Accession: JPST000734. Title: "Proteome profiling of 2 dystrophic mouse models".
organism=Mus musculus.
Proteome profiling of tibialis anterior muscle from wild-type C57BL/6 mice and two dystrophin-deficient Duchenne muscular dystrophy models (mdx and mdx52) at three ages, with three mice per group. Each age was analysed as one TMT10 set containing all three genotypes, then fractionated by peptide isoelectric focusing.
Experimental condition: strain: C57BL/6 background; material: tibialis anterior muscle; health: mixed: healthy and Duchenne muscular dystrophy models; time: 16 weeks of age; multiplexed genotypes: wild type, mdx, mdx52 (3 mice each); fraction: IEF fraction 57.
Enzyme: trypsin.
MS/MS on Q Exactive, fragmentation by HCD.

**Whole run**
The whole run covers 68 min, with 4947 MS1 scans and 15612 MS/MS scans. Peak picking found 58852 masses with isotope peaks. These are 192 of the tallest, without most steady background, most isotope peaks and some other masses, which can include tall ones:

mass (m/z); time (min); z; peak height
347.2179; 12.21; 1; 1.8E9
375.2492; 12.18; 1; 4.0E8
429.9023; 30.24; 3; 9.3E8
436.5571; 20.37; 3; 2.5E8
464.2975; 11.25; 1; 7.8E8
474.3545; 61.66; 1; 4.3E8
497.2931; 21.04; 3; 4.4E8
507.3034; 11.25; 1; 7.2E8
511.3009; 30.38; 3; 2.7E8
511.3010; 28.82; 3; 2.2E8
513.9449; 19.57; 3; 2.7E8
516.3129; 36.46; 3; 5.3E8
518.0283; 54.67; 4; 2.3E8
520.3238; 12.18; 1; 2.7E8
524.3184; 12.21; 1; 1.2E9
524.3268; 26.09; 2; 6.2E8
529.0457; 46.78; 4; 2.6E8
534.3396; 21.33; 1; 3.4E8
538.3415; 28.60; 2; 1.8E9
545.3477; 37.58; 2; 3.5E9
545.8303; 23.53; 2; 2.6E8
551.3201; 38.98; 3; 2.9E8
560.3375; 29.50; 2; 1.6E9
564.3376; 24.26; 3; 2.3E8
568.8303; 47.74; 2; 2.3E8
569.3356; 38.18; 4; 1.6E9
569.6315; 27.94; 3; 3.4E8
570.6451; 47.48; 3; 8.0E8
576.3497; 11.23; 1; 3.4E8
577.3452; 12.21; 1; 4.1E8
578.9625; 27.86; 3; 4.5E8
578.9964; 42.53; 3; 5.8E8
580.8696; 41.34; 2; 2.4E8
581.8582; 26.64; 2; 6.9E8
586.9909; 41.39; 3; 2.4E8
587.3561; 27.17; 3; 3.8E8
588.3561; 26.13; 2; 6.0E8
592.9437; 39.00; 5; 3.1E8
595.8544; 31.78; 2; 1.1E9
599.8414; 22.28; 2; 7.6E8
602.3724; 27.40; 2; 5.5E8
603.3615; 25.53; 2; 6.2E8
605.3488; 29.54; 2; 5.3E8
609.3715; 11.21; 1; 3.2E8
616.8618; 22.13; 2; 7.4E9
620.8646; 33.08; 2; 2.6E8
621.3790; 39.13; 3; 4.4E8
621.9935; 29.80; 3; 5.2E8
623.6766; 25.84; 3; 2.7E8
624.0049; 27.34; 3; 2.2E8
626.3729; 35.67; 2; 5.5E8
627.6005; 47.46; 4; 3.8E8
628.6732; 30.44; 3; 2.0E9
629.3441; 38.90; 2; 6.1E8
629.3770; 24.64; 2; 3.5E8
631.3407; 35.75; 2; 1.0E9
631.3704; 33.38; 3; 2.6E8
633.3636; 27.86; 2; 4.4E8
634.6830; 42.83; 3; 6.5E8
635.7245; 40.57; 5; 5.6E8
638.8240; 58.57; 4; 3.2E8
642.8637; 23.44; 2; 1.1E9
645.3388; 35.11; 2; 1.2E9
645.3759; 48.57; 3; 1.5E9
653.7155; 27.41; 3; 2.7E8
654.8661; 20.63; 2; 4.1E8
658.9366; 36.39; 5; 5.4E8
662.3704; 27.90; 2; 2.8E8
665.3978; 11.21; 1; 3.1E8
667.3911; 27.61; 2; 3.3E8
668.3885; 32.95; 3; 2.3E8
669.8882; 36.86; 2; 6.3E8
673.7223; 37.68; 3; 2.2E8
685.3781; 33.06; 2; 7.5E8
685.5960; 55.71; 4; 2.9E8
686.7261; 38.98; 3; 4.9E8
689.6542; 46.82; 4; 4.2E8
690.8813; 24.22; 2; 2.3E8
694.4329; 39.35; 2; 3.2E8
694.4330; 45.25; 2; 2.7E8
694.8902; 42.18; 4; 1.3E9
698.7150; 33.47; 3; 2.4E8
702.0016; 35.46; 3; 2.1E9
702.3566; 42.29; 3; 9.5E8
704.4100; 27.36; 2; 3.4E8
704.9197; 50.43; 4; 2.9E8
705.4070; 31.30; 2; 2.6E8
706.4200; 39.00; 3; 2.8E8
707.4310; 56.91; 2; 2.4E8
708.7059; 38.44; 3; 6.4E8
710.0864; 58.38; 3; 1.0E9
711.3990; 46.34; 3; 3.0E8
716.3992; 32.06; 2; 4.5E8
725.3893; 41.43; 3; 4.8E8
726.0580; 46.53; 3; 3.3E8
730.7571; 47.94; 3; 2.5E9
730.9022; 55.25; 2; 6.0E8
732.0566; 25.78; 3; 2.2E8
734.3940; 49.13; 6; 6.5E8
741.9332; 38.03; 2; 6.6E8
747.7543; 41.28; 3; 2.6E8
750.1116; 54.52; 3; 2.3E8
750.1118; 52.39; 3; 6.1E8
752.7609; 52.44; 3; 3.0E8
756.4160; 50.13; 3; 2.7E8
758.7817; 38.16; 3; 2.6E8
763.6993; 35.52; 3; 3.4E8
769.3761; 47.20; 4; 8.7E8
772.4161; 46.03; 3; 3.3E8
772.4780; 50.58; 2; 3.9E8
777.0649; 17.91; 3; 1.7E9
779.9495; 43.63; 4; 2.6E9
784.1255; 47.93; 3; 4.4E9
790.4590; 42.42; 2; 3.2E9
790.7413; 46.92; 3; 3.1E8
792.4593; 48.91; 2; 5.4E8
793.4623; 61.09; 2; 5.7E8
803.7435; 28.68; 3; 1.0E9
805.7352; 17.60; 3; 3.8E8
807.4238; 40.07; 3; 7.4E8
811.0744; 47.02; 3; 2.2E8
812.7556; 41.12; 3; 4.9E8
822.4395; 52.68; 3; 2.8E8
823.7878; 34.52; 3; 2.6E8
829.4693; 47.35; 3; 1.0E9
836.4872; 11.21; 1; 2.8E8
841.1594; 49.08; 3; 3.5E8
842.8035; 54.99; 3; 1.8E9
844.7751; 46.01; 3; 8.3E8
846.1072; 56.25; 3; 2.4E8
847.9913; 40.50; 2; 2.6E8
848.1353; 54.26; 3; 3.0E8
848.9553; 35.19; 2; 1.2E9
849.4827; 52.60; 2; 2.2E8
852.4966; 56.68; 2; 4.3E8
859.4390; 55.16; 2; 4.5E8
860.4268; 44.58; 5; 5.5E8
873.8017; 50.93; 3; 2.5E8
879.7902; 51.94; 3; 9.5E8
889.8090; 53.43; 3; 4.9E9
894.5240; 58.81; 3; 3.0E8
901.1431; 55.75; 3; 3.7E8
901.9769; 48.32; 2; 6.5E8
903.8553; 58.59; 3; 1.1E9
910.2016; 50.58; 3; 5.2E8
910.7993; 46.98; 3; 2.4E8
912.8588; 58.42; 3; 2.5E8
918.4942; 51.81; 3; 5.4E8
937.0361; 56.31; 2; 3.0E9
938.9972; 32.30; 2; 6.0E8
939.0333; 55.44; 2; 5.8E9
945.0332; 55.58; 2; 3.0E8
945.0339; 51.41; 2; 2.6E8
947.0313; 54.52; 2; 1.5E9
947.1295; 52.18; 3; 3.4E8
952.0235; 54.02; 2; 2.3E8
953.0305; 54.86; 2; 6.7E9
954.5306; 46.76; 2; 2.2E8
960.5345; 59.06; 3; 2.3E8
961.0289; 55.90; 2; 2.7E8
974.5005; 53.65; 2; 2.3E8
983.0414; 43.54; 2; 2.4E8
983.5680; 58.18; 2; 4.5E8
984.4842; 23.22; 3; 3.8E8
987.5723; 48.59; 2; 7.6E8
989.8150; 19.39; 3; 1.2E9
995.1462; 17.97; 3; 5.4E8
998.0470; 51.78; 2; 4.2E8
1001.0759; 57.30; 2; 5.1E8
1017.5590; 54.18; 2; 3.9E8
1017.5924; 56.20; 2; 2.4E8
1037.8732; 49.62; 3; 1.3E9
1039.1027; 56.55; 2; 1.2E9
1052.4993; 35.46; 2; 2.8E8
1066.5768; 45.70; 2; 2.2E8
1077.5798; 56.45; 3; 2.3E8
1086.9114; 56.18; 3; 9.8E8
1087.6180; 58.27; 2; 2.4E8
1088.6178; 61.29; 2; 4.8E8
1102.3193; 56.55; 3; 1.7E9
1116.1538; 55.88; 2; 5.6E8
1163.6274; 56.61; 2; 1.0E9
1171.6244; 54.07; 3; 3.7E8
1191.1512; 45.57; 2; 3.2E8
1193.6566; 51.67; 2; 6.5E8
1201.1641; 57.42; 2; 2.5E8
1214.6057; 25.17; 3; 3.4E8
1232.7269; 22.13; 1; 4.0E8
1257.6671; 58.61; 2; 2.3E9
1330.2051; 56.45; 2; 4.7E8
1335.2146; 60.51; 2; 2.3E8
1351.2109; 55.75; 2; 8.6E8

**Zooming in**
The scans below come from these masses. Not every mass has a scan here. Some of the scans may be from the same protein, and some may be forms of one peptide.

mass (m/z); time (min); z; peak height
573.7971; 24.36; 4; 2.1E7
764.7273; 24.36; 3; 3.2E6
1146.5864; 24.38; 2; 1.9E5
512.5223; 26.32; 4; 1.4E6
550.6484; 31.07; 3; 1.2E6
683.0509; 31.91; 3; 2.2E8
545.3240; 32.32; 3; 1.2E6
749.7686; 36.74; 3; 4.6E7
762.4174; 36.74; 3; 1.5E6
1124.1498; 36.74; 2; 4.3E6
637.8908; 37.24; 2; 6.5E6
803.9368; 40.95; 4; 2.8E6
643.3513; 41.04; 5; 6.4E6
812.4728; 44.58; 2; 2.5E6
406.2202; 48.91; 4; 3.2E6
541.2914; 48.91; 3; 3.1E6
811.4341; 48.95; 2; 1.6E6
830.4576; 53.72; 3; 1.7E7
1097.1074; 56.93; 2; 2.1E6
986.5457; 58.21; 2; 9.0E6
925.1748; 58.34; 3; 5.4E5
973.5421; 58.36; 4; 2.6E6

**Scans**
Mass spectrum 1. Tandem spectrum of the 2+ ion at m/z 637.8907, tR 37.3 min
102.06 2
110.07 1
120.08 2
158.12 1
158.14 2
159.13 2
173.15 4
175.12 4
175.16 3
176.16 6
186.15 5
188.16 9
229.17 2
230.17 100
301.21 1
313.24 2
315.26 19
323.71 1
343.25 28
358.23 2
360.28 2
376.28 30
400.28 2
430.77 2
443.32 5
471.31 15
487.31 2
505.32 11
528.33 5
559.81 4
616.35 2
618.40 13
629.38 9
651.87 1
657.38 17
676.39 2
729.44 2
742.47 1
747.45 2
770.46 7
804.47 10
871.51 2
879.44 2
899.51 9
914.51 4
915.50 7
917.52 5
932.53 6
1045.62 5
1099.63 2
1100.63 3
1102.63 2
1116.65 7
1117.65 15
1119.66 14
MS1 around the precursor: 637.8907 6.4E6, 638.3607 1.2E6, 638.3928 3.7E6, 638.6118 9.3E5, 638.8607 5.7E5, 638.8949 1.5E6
Assignments: nothing assigned
Top candidate: unidentified

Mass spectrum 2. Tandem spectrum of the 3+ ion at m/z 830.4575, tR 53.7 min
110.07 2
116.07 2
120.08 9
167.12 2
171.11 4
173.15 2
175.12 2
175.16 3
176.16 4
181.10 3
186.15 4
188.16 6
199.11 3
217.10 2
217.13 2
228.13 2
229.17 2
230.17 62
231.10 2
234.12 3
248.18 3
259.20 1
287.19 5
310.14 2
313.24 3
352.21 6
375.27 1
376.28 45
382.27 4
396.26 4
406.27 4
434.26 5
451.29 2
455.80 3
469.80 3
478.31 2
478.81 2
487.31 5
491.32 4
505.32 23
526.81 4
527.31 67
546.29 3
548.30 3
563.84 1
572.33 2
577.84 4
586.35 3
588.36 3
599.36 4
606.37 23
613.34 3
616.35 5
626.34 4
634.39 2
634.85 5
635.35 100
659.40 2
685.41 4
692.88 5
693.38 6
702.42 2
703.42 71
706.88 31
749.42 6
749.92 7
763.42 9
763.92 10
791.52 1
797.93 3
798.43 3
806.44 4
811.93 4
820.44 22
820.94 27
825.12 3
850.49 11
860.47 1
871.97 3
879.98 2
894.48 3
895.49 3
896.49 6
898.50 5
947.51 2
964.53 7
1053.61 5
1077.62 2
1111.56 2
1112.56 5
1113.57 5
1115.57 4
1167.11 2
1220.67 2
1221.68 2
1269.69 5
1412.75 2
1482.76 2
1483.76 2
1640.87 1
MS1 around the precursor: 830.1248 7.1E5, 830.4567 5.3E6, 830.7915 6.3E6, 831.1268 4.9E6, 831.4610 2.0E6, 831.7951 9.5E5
Assignments:
376.28: y1 +K(+229.16)
505.32: y2 +E
606.37: y3 +T
703.42: y4 +P
352.21: y4++
850.49: y5 +F
964.53: y6 +N
1077.62: y7 +L
1220.67: y8 +E(+14.02)
287.19: b1 +(+229.16)-G
434.26: b2 +F
791.52: b3 +K(+229.16)
396.26: b3++
469.80: b4++ +F
1053.61: b5 +D
527.31: b5++
577.84: b6++ +T
1269.69: b7 +D
635.35: b7++
1412.75: b8 +E(+14.02)
706.88: b8++
763.42: b9++ +L
820.44: b10++ +N
487.31: y2-H2O
588.36: y3-H2O
685.41: y4-H2O
947.51: y6-NH3
626.34: b7-H2O++
811.93: b10-NH3++
259.20: a1
406.27: a2
171.11: int(PT-CO)
181.10: int(PT-H2O)
199.11: int(PT)
228.13: int(LN)
231.10: int(TE)
120.08: imm F
230.17: cleaved tag
763.92: b9++ isotope
820.94: b10++ isotope
1221.68: y8 isotope
Top candidate: (+229.16)-GFK(+229.16)FDTDE(+14.02)LNFPTEK(+229.16)
P(correct): 0.90
Next best: -

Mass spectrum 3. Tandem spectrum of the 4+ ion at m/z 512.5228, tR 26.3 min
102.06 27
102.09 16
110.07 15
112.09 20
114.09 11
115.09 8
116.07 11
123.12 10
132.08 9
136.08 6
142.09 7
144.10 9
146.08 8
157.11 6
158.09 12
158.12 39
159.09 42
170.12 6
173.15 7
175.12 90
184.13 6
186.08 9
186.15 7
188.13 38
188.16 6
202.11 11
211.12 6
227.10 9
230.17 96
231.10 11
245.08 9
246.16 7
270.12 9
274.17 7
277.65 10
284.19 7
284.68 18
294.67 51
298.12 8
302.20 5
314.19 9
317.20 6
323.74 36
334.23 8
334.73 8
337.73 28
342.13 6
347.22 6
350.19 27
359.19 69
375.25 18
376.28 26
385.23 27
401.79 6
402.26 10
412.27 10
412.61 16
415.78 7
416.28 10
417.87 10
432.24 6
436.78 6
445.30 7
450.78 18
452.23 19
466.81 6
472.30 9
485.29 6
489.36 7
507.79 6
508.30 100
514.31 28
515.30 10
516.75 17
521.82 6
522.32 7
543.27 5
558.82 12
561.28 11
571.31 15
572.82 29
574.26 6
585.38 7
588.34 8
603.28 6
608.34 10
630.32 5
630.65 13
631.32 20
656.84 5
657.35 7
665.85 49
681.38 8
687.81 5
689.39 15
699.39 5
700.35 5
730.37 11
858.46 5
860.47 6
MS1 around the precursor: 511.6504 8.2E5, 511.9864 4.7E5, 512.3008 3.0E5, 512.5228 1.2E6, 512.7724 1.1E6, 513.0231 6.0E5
Assignments:
175.12: y1 +R
402.26: y3 +AR
588.34: y4 +W
294.67: y4++
359.19: y5++ +E
452.23: y7++ +AD
516.75: y8++ +E
574.26: y9++ +D
317.20: b1 +(+229.16)-S
337.73: b2++ +K(+229.16)
450.78: b4++ +PE
508.30: b5++ +D
572.82: b6++ +E
608.34: b7++ +A
665.85: b8++ +D
730.37: b9++ +E
157.11: y1-H2O
158.09: y1-NH3
314.19: y2-NH3
385.23: y3-NH3
571.31: y4-NH3
700.35: y5-NH3
350.19: y5-H2O++
656.84: b8-H2O++
227.10: int(PE)
245.08: int(ED)
342.13: int(PED)
543.27: int(EWAR)
699.39: int(K(+229.16)PED)
102.06: imm E
112.09: imm R-NH3
159.09: imm W
230.17: cleaved tag
657.35: b8-H2O++ isotope
Top candidate: (+229.16)-SK(+229.16)PEDEADEWARR
P(correct): 0.99
Next best: -

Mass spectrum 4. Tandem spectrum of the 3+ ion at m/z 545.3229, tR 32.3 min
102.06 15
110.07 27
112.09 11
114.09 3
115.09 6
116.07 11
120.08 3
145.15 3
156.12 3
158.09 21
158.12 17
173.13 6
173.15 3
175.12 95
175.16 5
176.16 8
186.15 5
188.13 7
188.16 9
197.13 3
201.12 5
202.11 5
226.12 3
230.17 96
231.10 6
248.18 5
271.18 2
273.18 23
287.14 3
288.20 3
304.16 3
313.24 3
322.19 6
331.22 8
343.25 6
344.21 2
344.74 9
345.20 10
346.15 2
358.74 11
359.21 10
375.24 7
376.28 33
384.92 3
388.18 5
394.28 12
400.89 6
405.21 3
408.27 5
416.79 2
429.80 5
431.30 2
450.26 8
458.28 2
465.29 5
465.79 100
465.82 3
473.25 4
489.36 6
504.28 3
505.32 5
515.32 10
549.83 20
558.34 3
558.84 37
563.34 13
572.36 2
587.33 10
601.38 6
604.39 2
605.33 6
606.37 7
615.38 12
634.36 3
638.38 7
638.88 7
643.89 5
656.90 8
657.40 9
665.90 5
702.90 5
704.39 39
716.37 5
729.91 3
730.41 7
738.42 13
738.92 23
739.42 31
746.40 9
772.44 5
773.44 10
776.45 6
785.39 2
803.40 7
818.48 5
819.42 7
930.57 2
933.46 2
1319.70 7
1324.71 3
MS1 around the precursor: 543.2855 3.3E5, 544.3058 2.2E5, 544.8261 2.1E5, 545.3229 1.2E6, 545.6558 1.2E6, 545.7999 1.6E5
Assignments:
175.12: y1 +R
304.16: y2 +E
405.21: y3 +T
605.33: y5 +SL
704.39: y6 +V
819.42: y7 +D
638.38: y9++ +K(+229.16)V
359.21: b1 +(+229.16)-E
358.74: b2++ +K(+229.16)
408.27: b3++ +V
930.57: b4 +D
465.79: b4++
515.32: b5++ +V
558.84: b6++ +S
615.38: b7++ +L
665.90: b8++ +T
158.09: y1-NH3
287.14: y2-NH3
388.18: y3-NH3
549.83: b6-H2O++
606.37: b7-H2O++
656.90: b8-H2O++
331.22: a1
173.13: int(SL-CO)
201.12: int(SL)
231.10: int(TE)
572.36: int(K(+229.16)VD)
102.06: imm E
112.09: imm R-NH3
230.17: cleaved tag
638.88: y9++ isotope
657.40: b8-H2O++ isotope
Top candidate: (+229.16)-EK(+229.16)VDVSLTER
P(correct): 0.99
Next best: -

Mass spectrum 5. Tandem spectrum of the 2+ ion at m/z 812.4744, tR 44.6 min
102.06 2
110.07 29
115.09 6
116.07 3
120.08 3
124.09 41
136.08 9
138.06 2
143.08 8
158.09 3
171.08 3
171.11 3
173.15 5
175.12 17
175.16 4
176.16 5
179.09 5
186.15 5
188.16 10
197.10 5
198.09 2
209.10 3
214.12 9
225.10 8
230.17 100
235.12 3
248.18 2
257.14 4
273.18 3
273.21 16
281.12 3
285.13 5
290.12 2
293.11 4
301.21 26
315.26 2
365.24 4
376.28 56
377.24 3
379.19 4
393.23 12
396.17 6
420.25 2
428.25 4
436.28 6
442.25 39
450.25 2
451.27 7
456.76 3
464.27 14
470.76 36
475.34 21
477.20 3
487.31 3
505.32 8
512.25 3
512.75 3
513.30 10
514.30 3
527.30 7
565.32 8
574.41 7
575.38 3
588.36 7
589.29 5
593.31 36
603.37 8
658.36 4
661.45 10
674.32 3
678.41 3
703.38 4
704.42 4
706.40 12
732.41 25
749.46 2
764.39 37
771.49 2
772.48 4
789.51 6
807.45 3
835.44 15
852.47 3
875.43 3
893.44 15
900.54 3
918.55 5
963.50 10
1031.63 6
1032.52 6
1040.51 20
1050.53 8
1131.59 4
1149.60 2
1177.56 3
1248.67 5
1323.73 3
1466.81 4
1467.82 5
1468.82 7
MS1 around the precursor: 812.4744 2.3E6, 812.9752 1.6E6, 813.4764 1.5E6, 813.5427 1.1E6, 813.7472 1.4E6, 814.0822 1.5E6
Assignments:
376.28: y1 +K(+229.16)
475.34: y2 +V
574.41: y3 +V
661.45: y4 +S
789.51: y5 +Q
918.55: y6 +E
1031.63: y7 +L
1323.73: y9 +YE
301.21: b1 +(+229.16)-A
464.27: b2 +Y
593.31: b3 +E
706.40: b4 +L
835.44: b5 +E
963.50: b6 +Q
1050.53: b7 +S
1149.60: b8 +V
1248.67: b9 +V
771.49: y5-H2O
772.48: y5-NH3
900.54: y6-H2O
451.27: y6-NH3++
1032.52: b7-H2O
1131.59: b8-H2O
273.21: a1
436.28: a2
565.32: a3
678.41: a4
807.45: a5
102.06: imm E
136.08: imm Y
230.17: cleaved tag
Top candidate: (+229.16)-AYELEQSVVK(+229.16)
P(correct): 0.99
Next best: -

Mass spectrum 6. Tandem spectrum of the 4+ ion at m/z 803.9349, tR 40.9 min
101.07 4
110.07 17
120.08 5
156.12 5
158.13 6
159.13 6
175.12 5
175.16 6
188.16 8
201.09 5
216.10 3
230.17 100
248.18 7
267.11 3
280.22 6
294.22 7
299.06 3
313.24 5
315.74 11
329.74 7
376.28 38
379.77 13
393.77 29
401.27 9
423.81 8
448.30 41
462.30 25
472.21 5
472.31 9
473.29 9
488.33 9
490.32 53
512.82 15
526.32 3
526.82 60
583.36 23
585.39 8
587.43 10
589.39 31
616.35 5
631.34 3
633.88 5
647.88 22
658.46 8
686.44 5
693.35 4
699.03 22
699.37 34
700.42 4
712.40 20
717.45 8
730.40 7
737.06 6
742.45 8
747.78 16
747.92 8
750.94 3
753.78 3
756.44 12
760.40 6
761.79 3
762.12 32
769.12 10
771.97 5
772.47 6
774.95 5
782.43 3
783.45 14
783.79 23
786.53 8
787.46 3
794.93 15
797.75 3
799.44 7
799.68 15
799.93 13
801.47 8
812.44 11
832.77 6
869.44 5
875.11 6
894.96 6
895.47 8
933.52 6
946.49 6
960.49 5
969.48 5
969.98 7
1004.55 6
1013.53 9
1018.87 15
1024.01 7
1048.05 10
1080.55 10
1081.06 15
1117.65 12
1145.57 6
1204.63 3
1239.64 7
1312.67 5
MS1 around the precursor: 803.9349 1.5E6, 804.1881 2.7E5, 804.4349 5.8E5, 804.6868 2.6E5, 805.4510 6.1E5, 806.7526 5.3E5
Assignments:
376.28: y1 +K(+229.16)
490.32: y2 +N
589.39: y3 +V
717.45: y4 +Q
933.52: y6 +ES
1004.55: y7 +A
1117.65: y8 +I
730.40: y11++ +RAD
794.93: y12++ +E
894.96: y14++ +AE
1024.01: y16++ +EE
1080.55: y17++ +L
587.43: b1 +(+229.16)-K(+229.16)
294.22: b1++
658.46: b2 +A
329.74: b2++
786.53: b3 +Q
393.77: b3++
462.30: b4++ +H
526.82: b5++ +E
583.36: b6++ +L
647.88: b7++ +E
712.40: b8++ +E
747.92: b9++ +A
812.44: b10++ +E
1048.05: b14++
699.03: b14+++
760.40: b16+++ +IA
1204.63: b17++ +E
875.11: b19+++ +SQ
472.31: y2-H2O
473.29: y2-NH3
700.42: y4-NH3
787.46: y5-NH3
946.49: b12-NH3++
1239.64: b18-NH3++
799.44: precursor-NH3++++
201.09: int(EA)
216.10: int(SQ)
267.11: int(HE)
472.21: int(ERAD)
101.07: imm Q
110.07: imm H
230.17: cleaved tag
699.37: b14+++ isotope
799.68: precursor-NH3++++ isotope
799.93: precursor-NH3++++ 2nd isotope
895.47: y14++ isotope
1081.06: y17++ isotope
Top candidate: (+229.16)-K(+229.16)AQHELEEAEERADIAESQVNK(+229.16) isolated at M+1
P(correct): 0.99
Next best: -

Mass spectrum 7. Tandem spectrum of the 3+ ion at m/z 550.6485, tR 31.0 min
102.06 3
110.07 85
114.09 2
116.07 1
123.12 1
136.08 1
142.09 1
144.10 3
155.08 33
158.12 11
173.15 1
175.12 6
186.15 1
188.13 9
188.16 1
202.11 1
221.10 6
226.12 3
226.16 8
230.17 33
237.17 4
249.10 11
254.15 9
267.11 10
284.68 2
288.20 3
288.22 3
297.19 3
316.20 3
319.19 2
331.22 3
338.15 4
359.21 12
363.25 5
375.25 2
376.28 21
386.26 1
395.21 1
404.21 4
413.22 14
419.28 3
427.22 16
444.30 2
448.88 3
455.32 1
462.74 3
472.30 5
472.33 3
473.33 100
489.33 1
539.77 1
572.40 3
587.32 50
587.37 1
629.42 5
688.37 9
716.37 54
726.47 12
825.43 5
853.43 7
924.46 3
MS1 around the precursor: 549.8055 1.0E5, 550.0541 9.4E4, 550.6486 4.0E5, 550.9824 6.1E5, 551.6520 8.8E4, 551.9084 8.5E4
Assignments:
376.28: y1 +K(+229.16)
473.33: y2 +P
237.17: y2++
572.40: y3 +V
629.42: y4 +G
726.47: y5 +P
359.21: b1 +(+229.16)-E
472.30: b2 +I
587.32: b3 +D
716.37: b4 +E
853.43: b5 +H
427.22: b5++
924.46: b6 +A
462.74: b6++
539.77: b8++ +PG
455.32: y2-H2O
331.22: a1
444.30: a2
688.37: a4
825.43: a5
155.08: int(PG)
226.12: int(APG)
249.10: int(EH-H2O)
254.15: int(PGV)
267.11: int(EH)
338.15: int(EHA)
102.06: imm E
110.07: imm H
230.17: cleaved tag
Top candidate: (+229.16)-EIDEHAPGVPK(+229.16)
P(correct): 0.99
Next best: -

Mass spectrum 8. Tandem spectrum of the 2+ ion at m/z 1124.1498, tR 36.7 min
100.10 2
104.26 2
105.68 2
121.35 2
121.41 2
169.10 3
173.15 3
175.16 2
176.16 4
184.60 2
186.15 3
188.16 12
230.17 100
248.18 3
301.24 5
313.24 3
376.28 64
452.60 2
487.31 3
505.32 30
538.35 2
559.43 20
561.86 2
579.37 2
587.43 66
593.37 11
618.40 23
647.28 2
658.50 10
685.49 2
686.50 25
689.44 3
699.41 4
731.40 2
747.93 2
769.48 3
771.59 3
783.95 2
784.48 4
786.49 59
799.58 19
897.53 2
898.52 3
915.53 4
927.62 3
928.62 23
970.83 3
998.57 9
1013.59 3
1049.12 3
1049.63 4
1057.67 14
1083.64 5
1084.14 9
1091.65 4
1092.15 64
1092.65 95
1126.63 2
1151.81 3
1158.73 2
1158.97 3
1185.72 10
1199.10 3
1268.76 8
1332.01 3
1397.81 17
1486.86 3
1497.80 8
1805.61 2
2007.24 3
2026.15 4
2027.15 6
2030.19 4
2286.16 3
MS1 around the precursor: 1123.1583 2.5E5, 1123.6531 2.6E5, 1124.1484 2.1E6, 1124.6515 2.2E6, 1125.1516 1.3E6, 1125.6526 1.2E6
Assignments:
376.28: y1 +K(+229.16)
505.32: y2 +E
618.40: y3 +L
689.44: y4 +A
786.49: y5 +P
915.53: y6 +E
587.43: b1 +(+229.16)-K(+229.16)
686.50: b2 +V
799.58: b3 +I
928.62: b4 +E
1057.67: b5 +E
1185.72: b6 +Q
593.37: b6++
731.40: b8++ +M(+15.99)E
487.31: y2-H2O
897.53: y6-H2O
998.57: y7-CH4SO
1126.63: y8-CH4SO
1497.80: y11-CH4SO
1268.76: b7-CH4SO
1397.81: b8-CH4SO
559.43: a1
658.50: a2
771.59: a3
1092.15: precursor-CH4SO++
169.10: int(PA)
230.17: cleaved tag
1092.65: precursor-CH4SO++ isotope
Top candidate: (+229.16)-K(+229.16)VIEEQM(+15.99)EPALEK(+229.16)
P(correct): 0.99
Next best: -

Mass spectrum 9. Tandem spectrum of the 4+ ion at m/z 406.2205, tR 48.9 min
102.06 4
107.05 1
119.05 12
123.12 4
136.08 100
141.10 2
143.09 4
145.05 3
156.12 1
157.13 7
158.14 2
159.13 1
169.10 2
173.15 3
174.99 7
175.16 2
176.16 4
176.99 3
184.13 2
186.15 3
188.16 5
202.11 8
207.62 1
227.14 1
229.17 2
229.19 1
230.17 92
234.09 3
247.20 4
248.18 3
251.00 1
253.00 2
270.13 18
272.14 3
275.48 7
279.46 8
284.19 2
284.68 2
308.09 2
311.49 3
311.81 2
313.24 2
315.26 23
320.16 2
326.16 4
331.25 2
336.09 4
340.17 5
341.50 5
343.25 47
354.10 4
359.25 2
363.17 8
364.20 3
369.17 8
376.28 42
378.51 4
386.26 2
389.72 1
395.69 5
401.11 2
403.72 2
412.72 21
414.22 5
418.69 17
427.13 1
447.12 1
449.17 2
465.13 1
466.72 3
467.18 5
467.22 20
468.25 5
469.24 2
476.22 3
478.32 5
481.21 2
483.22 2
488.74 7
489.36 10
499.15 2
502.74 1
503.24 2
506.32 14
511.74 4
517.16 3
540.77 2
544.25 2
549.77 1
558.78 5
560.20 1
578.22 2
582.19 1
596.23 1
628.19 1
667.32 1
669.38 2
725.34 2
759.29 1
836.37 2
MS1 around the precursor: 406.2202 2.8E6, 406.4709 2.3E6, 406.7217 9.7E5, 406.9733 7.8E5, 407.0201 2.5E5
Assignments:
376.28: y1 +K(+229.16)
489.36: y2 +L
558.78: y7++
343.25: b1 +(+229.16)-L
506.32: b2 +Y
669.38: b3 +Y
836.37: b4 +E(+37.95)
359.25: y1-NH3
468.25: y6-H2O++
549.77: y7-H2O++
315.26: a1
478.32: a2
336.09: int(E(+37.95)PA)
465.13: int(E(+37.95)PAE)
499.15: int(YE(+37.95)PA)
102.06: imm E
136.08: imm Y
230.17: cleaved tag
Top candidate: (+229.16)-LYYEPAELK(+229.16), carrying a calcium ion in place of two protons (+37.947 Da) at an undetermined site
P(correct): 0.90
Next best: -

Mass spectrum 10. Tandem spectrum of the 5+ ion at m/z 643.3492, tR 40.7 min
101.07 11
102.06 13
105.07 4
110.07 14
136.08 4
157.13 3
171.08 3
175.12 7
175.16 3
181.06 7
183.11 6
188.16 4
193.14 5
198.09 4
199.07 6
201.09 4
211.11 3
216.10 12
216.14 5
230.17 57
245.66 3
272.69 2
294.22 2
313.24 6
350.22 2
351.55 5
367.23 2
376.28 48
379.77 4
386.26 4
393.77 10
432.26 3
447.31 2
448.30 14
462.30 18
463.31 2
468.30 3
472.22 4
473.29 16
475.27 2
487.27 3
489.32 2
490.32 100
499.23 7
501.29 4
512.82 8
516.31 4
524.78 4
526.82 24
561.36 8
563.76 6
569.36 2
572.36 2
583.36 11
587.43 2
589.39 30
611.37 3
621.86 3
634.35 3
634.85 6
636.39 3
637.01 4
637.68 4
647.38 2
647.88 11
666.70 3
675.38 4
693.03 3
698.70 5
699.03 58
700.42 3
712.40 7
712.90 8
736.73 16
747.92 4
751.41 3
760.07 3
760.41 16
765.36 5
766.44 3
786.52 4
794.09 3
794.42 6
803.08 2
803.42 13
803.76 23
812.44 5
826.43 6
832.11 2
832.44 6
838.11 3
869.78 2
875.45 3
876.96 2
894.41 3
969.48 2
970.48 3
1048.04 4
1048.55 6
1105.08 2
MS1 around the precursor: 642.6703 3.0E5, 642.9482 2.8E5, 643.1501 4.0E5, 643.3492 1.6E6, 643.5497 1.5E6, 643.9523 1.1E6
Assignments:
376.28: y1 +K(+229.16)
490.32: y2 +N
245.66: y2++
589.39: y3 +V
487.27: y11+++
587.43: b1 +(+229.16)-K(+229.16)
294.22: b1++
786.52: b3 +AQ
393.77: b3++
462.30: b4++ +H
526.82: b5++ +E
351.55: b5+++
583.36: b6++ +L
647.88: b7++ +E
432.26: b7+++
712.40: b8++ +E
475.27: b8+++
747.92: b9++ +A
812.44: b10++ +E
876.96: b11++ +E
637.01: b12+++ +R
1048.04: b14++ +AD
699.03: b14+++
736.73: b15+++ +I
760.41: b16+++ +A
803.42: b17+++ +E
832.44: b18+++ +S
473.29: y2-NH3
572.36: y3-NH3
700.42: y4-NH3
198.09: int(SQ-H2O)
201.09: int(EA)
216.10: int(SQ)
472.22: int(ERAD)
101.07: imm Q
102.06: imm E
110.07: imm H
230.17: cleaved tag
712.90: b8++ isotope
803.76: b17+++ isotope
1048.55: b14++ isotope
Top candidate: (+229.16)-K(+229.16)AQHELEEAEERADIAESQVNK(+229.16) isolated at M+1
P(correct): 0.95
Next best: (+229.16)-K(+229.16)AQHELEEAEERADIAESQ(+0.98)VNK(+229.16) - 0.05
The extra dalton could be deamidation or an isotope peak.

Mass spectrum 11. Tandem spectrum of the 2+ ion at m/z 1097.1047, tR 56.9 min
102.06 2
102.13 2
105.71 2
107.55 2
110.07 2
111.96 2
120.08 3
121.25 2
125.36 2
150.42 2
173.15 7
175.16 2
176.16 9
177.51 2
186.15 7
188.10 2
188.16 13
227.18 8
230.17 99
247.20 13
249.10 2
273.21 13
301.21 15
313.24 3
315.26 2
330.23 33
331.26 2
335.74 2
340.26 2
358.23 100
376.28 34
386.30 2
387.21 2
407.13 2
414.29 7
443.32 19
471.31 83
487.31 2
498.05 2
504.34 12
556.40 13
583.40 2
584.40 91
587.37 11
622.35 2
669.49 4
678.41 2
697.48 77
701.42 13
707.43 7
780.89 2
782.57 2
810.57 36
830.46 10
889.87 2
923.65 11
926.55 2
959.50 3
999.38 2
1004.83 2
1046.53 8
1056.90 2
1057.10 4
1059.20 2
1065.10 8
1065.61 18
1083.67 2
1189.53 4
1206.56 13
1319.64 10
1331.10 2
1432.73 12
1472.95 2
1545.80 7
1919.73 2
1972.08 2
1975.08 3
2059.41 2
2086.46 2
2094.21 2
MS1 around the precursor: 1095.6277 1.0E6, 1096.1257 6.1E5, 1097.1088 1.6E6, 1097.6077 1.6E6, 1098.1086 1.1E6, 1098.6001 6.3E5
Assignments:
376.28: y1 +K(+229.16)
504.34: y2 +Q
358.23: b1 +(+229.16)-Q
471.31: b2 +L
584.40: b3 +L
697.48: b4 +L
810.57: b5 +L
923.65: b6 +L
1083.67: b7 +C(+57.02)
487.31: y2-NH3
587.37: y3-CH4SO
701.42: y4-CH4SO
830.46: y5-CH4SO
959.50: y6-CH4SO
1046.53: y7-CH4SO
1206.56: y8-CH4SO
1319.64: y9-CH4SO
1432.73: y10-CH4SO
330.23: a1
443.32: a2
556.40: a3
669.49: a4
782.57: a5
1065.10: precursor-CH4SO++
227.18: int(LL)
340.26: int(LLL)
387.21: int(LLC(+57.02))
102.06: imm E
230.17: cleaved tag
1065.61: precursor-CH4SO++ isotope
Top candidate: (+229.16)-QLLLLLC(+57.02)SEENM(+15.99)QK(+229.16)
P(correct): 0.99
Next best: -

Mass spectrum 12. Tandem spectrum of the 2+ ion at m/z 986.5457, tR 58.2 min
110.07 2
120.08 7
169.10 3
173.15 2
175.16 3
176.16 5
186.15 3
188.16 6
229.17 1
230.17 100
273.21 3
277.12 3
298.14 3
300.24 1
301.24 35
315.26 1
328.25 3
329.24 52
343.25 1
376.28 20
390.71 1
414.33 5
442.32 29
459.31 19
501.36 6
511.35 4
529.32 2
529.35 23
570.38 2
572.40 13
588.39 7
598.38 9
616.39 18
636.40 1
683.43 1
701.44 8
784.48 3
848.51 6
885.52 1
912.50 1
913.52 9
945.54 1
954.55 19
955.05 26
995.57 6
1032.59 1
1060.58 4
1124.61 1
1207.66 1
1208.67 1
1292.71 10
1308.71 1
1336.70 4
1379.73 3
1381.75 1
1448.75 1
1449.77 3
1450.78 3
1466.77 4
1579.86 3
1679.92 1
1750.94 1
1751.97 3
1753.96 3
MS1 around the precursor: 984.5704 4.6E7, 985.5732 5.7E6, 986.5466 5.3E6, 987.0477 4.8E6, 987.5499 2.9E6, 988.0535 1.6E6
Assignments:
376.28: y1 +K(+229.16)
636.40: y3 +LM(+15.99)
912.50: y5 +FE
329.24: b1 +(+229.16)-V
442.32: b2 +L
529.35: b3 +S
616.39: b4 +S
784.48: b6 +PA
913.52: b7 +E
1060.58: b8 +F
1207.66: b9 +F
1336.70: b10 +E
1449.77: b11 +L
459.31: y2-CH4SO
572.40: y3-CH4SO
701.44: y4-CH4SO
848.51: y5-CH4SO
995.57: y6-CH4SO
1124.61: y7-CH4SO
1292.71: y9-CH4SO
1379.73: y10-CH4SO
1466.77: y11-CH4SO
1579.86: y12-CH4SO
511.35: b3-H2O
598.38: b4-H2O
301.24: a1
414.33: a2
501.36: a3
588.39: a4
885.52: a7
1032.59: a8
1308.71: a10
954.55: precursor-CH4SO++
169.10: int(PA)
277.12: int(EF)
298.14: int(PAE)
120.08: imm F
230.17: cleaved tag
955.05: precursor-CH4SO++ isotope
1208.67: b9 isotope
1450.78: b11 isotope
Top candidate: (+229.16)-VLSSPAEFFELM(+15.99)K(+229.16)
P(correct): 0.99
Next best: -

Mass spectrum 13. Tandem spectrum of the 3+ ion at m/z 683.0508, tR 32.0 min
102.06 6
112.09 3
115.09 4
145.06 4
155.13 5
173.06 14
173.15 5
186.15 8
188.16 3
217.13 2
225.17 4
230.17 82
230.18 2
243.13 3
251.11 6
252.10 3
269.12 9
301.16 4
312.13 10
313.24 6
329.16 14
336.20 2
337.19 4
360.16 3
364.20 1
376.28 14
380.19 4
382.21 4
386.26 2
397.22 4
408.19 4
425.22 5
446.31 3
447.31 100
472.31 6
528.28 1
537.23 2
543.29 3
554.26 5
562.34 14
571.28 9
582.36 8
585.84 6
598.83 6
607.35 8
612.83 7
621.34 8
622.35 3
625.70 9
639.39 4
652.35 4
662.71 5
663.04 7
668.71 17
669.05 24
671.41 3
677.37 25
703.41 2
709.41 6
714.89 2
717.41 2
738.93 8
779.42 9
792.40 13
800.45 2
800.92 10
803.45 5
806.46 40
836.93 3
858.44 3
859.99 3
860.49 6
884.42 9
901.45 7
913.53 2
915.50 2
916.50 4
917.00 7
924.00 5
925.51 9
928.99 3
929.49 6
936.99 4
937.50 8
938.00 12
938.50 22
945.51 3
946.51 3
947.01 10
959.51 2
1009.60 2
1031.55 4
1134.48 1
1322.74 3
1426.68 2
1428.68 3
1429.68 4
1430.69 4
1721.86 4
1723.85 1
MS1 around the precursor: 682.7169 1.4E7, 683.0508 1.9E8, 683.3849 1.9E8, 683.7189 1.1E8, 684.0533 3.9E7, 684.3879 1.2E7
Assignments: nothing assigned
Top candidate: no confident match

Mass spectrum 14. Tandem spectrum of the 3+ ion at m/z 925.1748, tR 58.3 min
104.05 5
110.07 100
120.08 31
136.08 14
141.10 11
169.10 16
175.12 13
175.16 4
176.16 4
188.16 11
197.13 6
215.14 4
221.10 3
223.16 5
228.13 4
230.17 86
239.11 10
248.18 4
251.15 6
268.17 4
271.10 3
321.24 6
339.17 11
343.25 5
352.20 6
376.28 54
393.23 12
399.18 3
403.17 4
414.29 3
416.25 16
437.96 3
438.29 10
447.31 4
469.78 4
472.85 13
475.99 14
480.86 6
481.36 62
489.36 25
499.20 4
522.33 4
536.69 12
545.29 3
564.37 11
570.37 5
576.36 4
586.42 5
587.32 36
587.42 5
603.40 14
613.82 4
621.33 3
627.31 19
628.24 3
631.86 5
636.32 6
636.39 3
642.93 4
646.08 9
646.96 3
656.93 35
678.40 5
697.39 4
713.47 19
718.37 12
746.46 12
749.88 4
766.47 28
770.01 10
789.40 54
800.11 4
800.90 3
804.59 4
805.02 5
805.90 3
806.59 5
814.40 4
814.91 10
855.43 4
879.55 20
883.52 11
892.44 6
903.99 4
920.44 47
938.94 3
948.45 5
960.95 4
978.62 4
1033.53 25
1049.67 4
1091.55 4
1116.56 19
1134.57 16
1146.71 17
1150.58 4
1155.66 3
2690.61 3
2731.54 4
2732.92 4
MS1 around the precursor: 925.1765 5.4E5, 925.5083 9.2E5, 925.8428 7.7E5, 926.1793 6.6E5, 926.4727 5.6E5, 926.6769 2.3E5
Assignments:
376.28: y1 +K(+229.16)
489.36: y2 +L
603.40: y3 +N
766.47: y4 +Y
879.55: y5 +L
978.62: y6 +V
1146.71: y8 +PA
343.25: b1 +(+229.16)-I
587.32: b3 +ED
718.37: b4 +M
789.40: b5 +A
920.44: b6 +M
1033.53: b7 +L
1134.57: b8 +T
636.32: b9++ +H
749.88: b11++ +LN
814.40: b12++ +E
1116.56: b8-H2O
627.31: b9-H2O++
805.90: b12-NH3++
892.44: a6
141.10: int(PA-CO)
169.10: int(PA)
197.13: int(LT-H2O)
215.14: int(LT)
221.10: int(TH-H2O)
223.16: int(HL-CO)
228.13: int(LN)
239.11: int(TH)
251.15: int(HL)
268.17: int(PAV)
352.20: int(LTH)
104.05: imm M
110.07: imm H
136.08: imm Y
230.17: cleaved tag
Top candidate: (+229.16)-IEDMAMLTHLNEPAVLYNLK(+229.16)
P(correct): 0.99
Next best: -

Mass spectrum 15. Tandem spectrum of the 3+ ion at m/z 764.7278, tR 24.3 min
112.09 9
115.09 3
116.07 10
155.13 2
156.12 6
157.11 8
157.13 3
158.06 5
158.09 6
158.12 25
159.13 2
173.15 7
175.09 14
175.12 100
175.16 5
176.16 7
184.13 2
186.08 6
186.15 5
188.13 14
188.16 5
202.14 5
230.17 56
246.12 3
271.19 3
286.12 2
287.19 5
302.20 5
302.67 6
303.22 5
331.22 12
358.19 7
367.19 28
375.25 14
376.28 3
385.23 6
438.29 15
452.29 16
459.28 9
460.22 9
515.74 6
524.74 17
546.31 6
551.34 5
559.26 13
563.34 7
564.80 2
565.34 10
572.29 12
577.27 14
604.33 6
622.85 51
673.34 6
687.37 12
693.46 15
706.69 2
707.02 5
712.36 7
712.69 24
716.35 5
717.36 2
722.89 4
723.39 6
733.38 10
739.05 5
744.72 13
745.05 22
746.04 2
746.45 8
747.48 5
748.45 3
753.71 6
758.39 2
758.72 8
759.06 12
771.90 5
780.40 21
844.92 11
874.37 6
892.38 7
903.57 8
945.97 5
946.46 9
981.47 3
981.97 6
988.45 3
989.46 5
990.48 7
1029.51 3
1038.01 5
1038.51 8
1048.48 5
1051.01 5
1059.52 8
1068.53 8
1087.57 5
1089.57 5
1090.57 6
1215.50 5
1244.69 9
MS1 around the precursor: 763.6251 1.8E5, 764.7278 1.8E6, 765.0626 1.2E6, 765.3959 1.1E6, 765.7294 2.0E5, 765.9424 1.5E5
Assignments:
175.12: y1 +R
604.33: y4 +W(+15.99)AR
302.67: y4++
733.38: y5 +E
367.19: y5++
460.22: y7++ +AD
1048.48: y8 +E
524.74: y8++
331.22: b1 +(+229.16)-T
459.28: b2 +Q
546.31: b3 +S
903.57: b4 +K(+229.16)
452.29: b4++
565.34: b6++ +PE
1244.69: b7 +D
622.85: b7++
687.37: b8++ +E
722.89: b9++ +A
780.40: b10++ +D
844.92: b11++ +E
945.97: b12++ +W(+15.99)
1059.52: b14++ +AR
157.11: y1-H2O
158.09: y1-NH3
385.23: y3-NH3
716.35: y5-NH3
358.19: y5-H2O++
515.74: y8-H2O++
1051.01: b14-NH3++
303.22: a1
758.72: precursor-H2O+++
759.06: precursor-NH3+++
559.26: int(EW(+15.99)AR)
112.09: imm R-NH3
230.17: cleaved tag
723.39: b9++ isotope
946.46: b12++ isotope
Top candidate: (+229.16)-TQSK(+229.16)PEDEADEW(+15.99)ARR
P(correct): 0.90
Next best: -

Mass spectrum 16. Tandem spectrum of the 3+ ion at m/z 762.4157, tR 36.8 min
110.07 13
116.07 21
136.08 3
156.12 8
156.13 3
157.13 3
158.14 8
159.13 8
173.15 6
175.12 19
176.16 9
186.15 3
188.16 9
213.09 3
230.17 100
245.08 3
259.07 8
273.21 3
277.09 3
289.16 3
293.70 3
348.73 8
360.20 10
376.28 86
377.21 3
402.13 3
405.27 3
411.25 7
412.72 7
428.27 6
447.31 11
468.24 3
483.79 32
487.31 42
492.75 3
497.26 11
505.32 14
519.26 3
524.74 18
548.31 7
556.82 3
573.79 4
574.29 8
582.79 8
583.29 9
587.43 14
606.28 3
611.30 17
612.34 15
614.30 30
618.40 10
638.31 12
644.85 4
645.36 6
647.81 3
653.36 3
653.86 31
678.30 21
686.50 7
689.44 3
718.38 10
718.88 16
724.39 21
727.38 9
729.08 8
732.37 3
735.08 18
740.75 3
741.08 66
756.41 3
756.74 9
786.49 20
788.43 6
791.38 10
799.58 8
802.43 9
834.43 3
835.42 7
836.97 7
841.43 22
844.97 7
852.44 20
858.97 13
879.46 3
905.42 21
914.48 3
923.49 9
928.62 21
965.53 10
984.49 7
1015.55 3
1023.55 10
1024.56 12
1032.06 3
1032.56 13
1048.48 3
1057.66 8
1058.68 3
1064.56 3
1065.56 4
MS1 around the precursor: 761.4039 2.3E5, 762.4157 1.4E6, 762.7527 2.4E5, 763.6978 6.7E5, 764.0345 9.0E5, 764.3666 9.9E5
Relative to scan 8, this peptide measures about 37.94 Da heavier. Shared peaks include scan 8's b2, b3, b4, y1, y2, y3, y4 and y5. Moved by the same mass, divided by the ion's charge: that scan's b6++ to 612.34.
Assignments:
376.28: y1 +K(+229.16)
505.32: y2 +E
618.40: y3 +L
689.44: y4 +A
786.49: y5 +P
587.43: b1 +(+229.16)-K(+229.16)
686.50: b2 +V
799.58: b3 +I
928.62: b4 +E
548.31: b5++ +E(+37.95)
612.34: b6++ +Q
487.31: y2-H2O
791.38: y11-H2O++
741.08: precursor-CH4SO+++
756.41: precursor-H2O+++
756.74: precursor-NH3+++
230.17: cleaved tag
Top candidate: (+229.16)-K(+229.16)VIEEQM(+15.99)EPALEK(+229.16) with a calcium ion in place of two protons (+37.947 Da) (unlocalised)
P(correct): 0.90
Next best: -

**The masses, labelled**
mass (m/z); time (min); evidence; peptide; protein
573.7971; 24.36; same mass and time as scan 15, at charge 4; (+229.16)-TQSK(+229.16)PEDEADEW(+15.99)ARR; Ldb3
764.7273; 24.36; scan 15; (+229.16)-TQSK(+229.16)PEDEADEW(+15.99)ARR; Ldb3
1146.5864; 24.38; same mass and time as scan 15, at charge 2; (+229.16)-TQSK(+229.16)PEDEADEW(+15.99)ARR; Ldb3
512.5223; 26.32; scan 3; (+229.16)-SK(+229.16)PEDEADEWARR; Ldb3
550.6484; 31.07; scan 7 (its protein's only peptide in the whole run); (+229.16)-EIDEHAPGVPK(+229.16); Rab40b (rests on one peptide)
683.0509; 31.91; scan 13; no label; -
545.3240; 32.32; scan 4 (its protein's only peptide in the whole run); (+229.16)-EK(+229.16)VDVSLTER; Vps53 (rests on one peptide)
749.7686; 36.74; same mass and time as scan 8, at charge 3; (+229.16)-K(+229.16)VIEEQM(+15.99)EPALEK(+229.16); Lrpprc
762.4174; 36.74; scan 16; (+229.16)-K(+229.16)VIEEQM(+15.99)EPALEK(+229.16) + a calcium ion in place of two protons (+37.947 Da) (site open); Lrpprc
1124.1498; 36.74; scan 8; (+229.16)-K(+229.16)VIEEQM(+15.99)EPALEK(+229.16); Lrpprc
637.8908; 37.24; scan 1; no label; -
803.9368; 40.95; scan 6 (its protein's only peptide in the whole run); (+229.16)-K(+229.16)AQHELEEAEERADIAESQVNK(+229.16) isolated at M+1; Myh3 (rests on one peptide)
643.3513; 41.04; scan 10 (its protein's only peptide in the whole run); (+229.16)-K(+229.16)AQHELEEAEERADIAESQVNK(+229.16) isolated at M+1; Myh3 (rests on one peptide)
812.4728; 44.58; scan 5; (+229.16)-AYELEQSVVK(+229.16); Phka1
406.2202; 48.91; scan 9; (+229.16)-LYYEPAELK(+229.16) with a calcium ion in place of two protons (+37.947 Da) (unlocalised); Phka1
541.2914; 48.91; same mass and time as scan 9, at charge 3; (+229.16)-LYYEPAELK(+229.16) plus a calcium ion in place of two protons (+37.947 Da), site not determined; Phka1
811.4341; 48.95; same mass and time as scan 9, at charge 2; (+229.16)-LYYEPAELK(+229.16) plus a calcium ion in place of two protons (+37.947 Da), site not determined; Phka1
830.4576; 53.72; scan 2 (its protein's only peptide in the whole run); (+229.16)-GFK(+229.16)FDTDE(+14.02)LNFPTEK(+229.16); Atp1a2 (rests on one peptide)
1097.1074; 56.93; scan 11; (+229.16)-QLLLLLC(+57.02)SEENM(+15.99)QK(+229.16); Lrpprc
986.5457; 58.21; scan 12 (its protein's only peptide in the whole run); (+229.16)-VLSSPAEFFELM(+15.99)K(+229.16); Pgs1 (rests on one peptide)
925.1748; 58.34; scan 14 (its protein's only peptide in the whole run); (+229.16)-IEDMAMLTHLNEPAVLYNLK(+229.16); Myh3 (rests on one peptide)
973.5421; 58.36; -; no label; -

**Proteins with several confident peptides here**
- Scans 3 and 15: 2 peptides of LIM domain-binding protein 3 (Ldb3, Q9JKS4). These scans cover residues 249-263 of its 723 residues.
- Scans 5 and 9: 2 peptides of Phosphorylase b kinase regulatory subunit alpha, skeletal muscle isoform (Phka1, P18826). These scans cover residues 74-83 and 311-319 of its 1241 residues.
- Scans 6, 10 and 14: 2 peptides of Myosin-3 (Myh3, P13541). These scans cover residues 88-107 and 1899-1920 of its 1940 residues.
- Scans 8, 11 and 16: 2 peptides of Leucine-rich PPR motif-containing protein, mitochondrial (Lrpprc, Q6PB66). These scans cover residues 683-696 and 1222-1234 of its 1392 residues.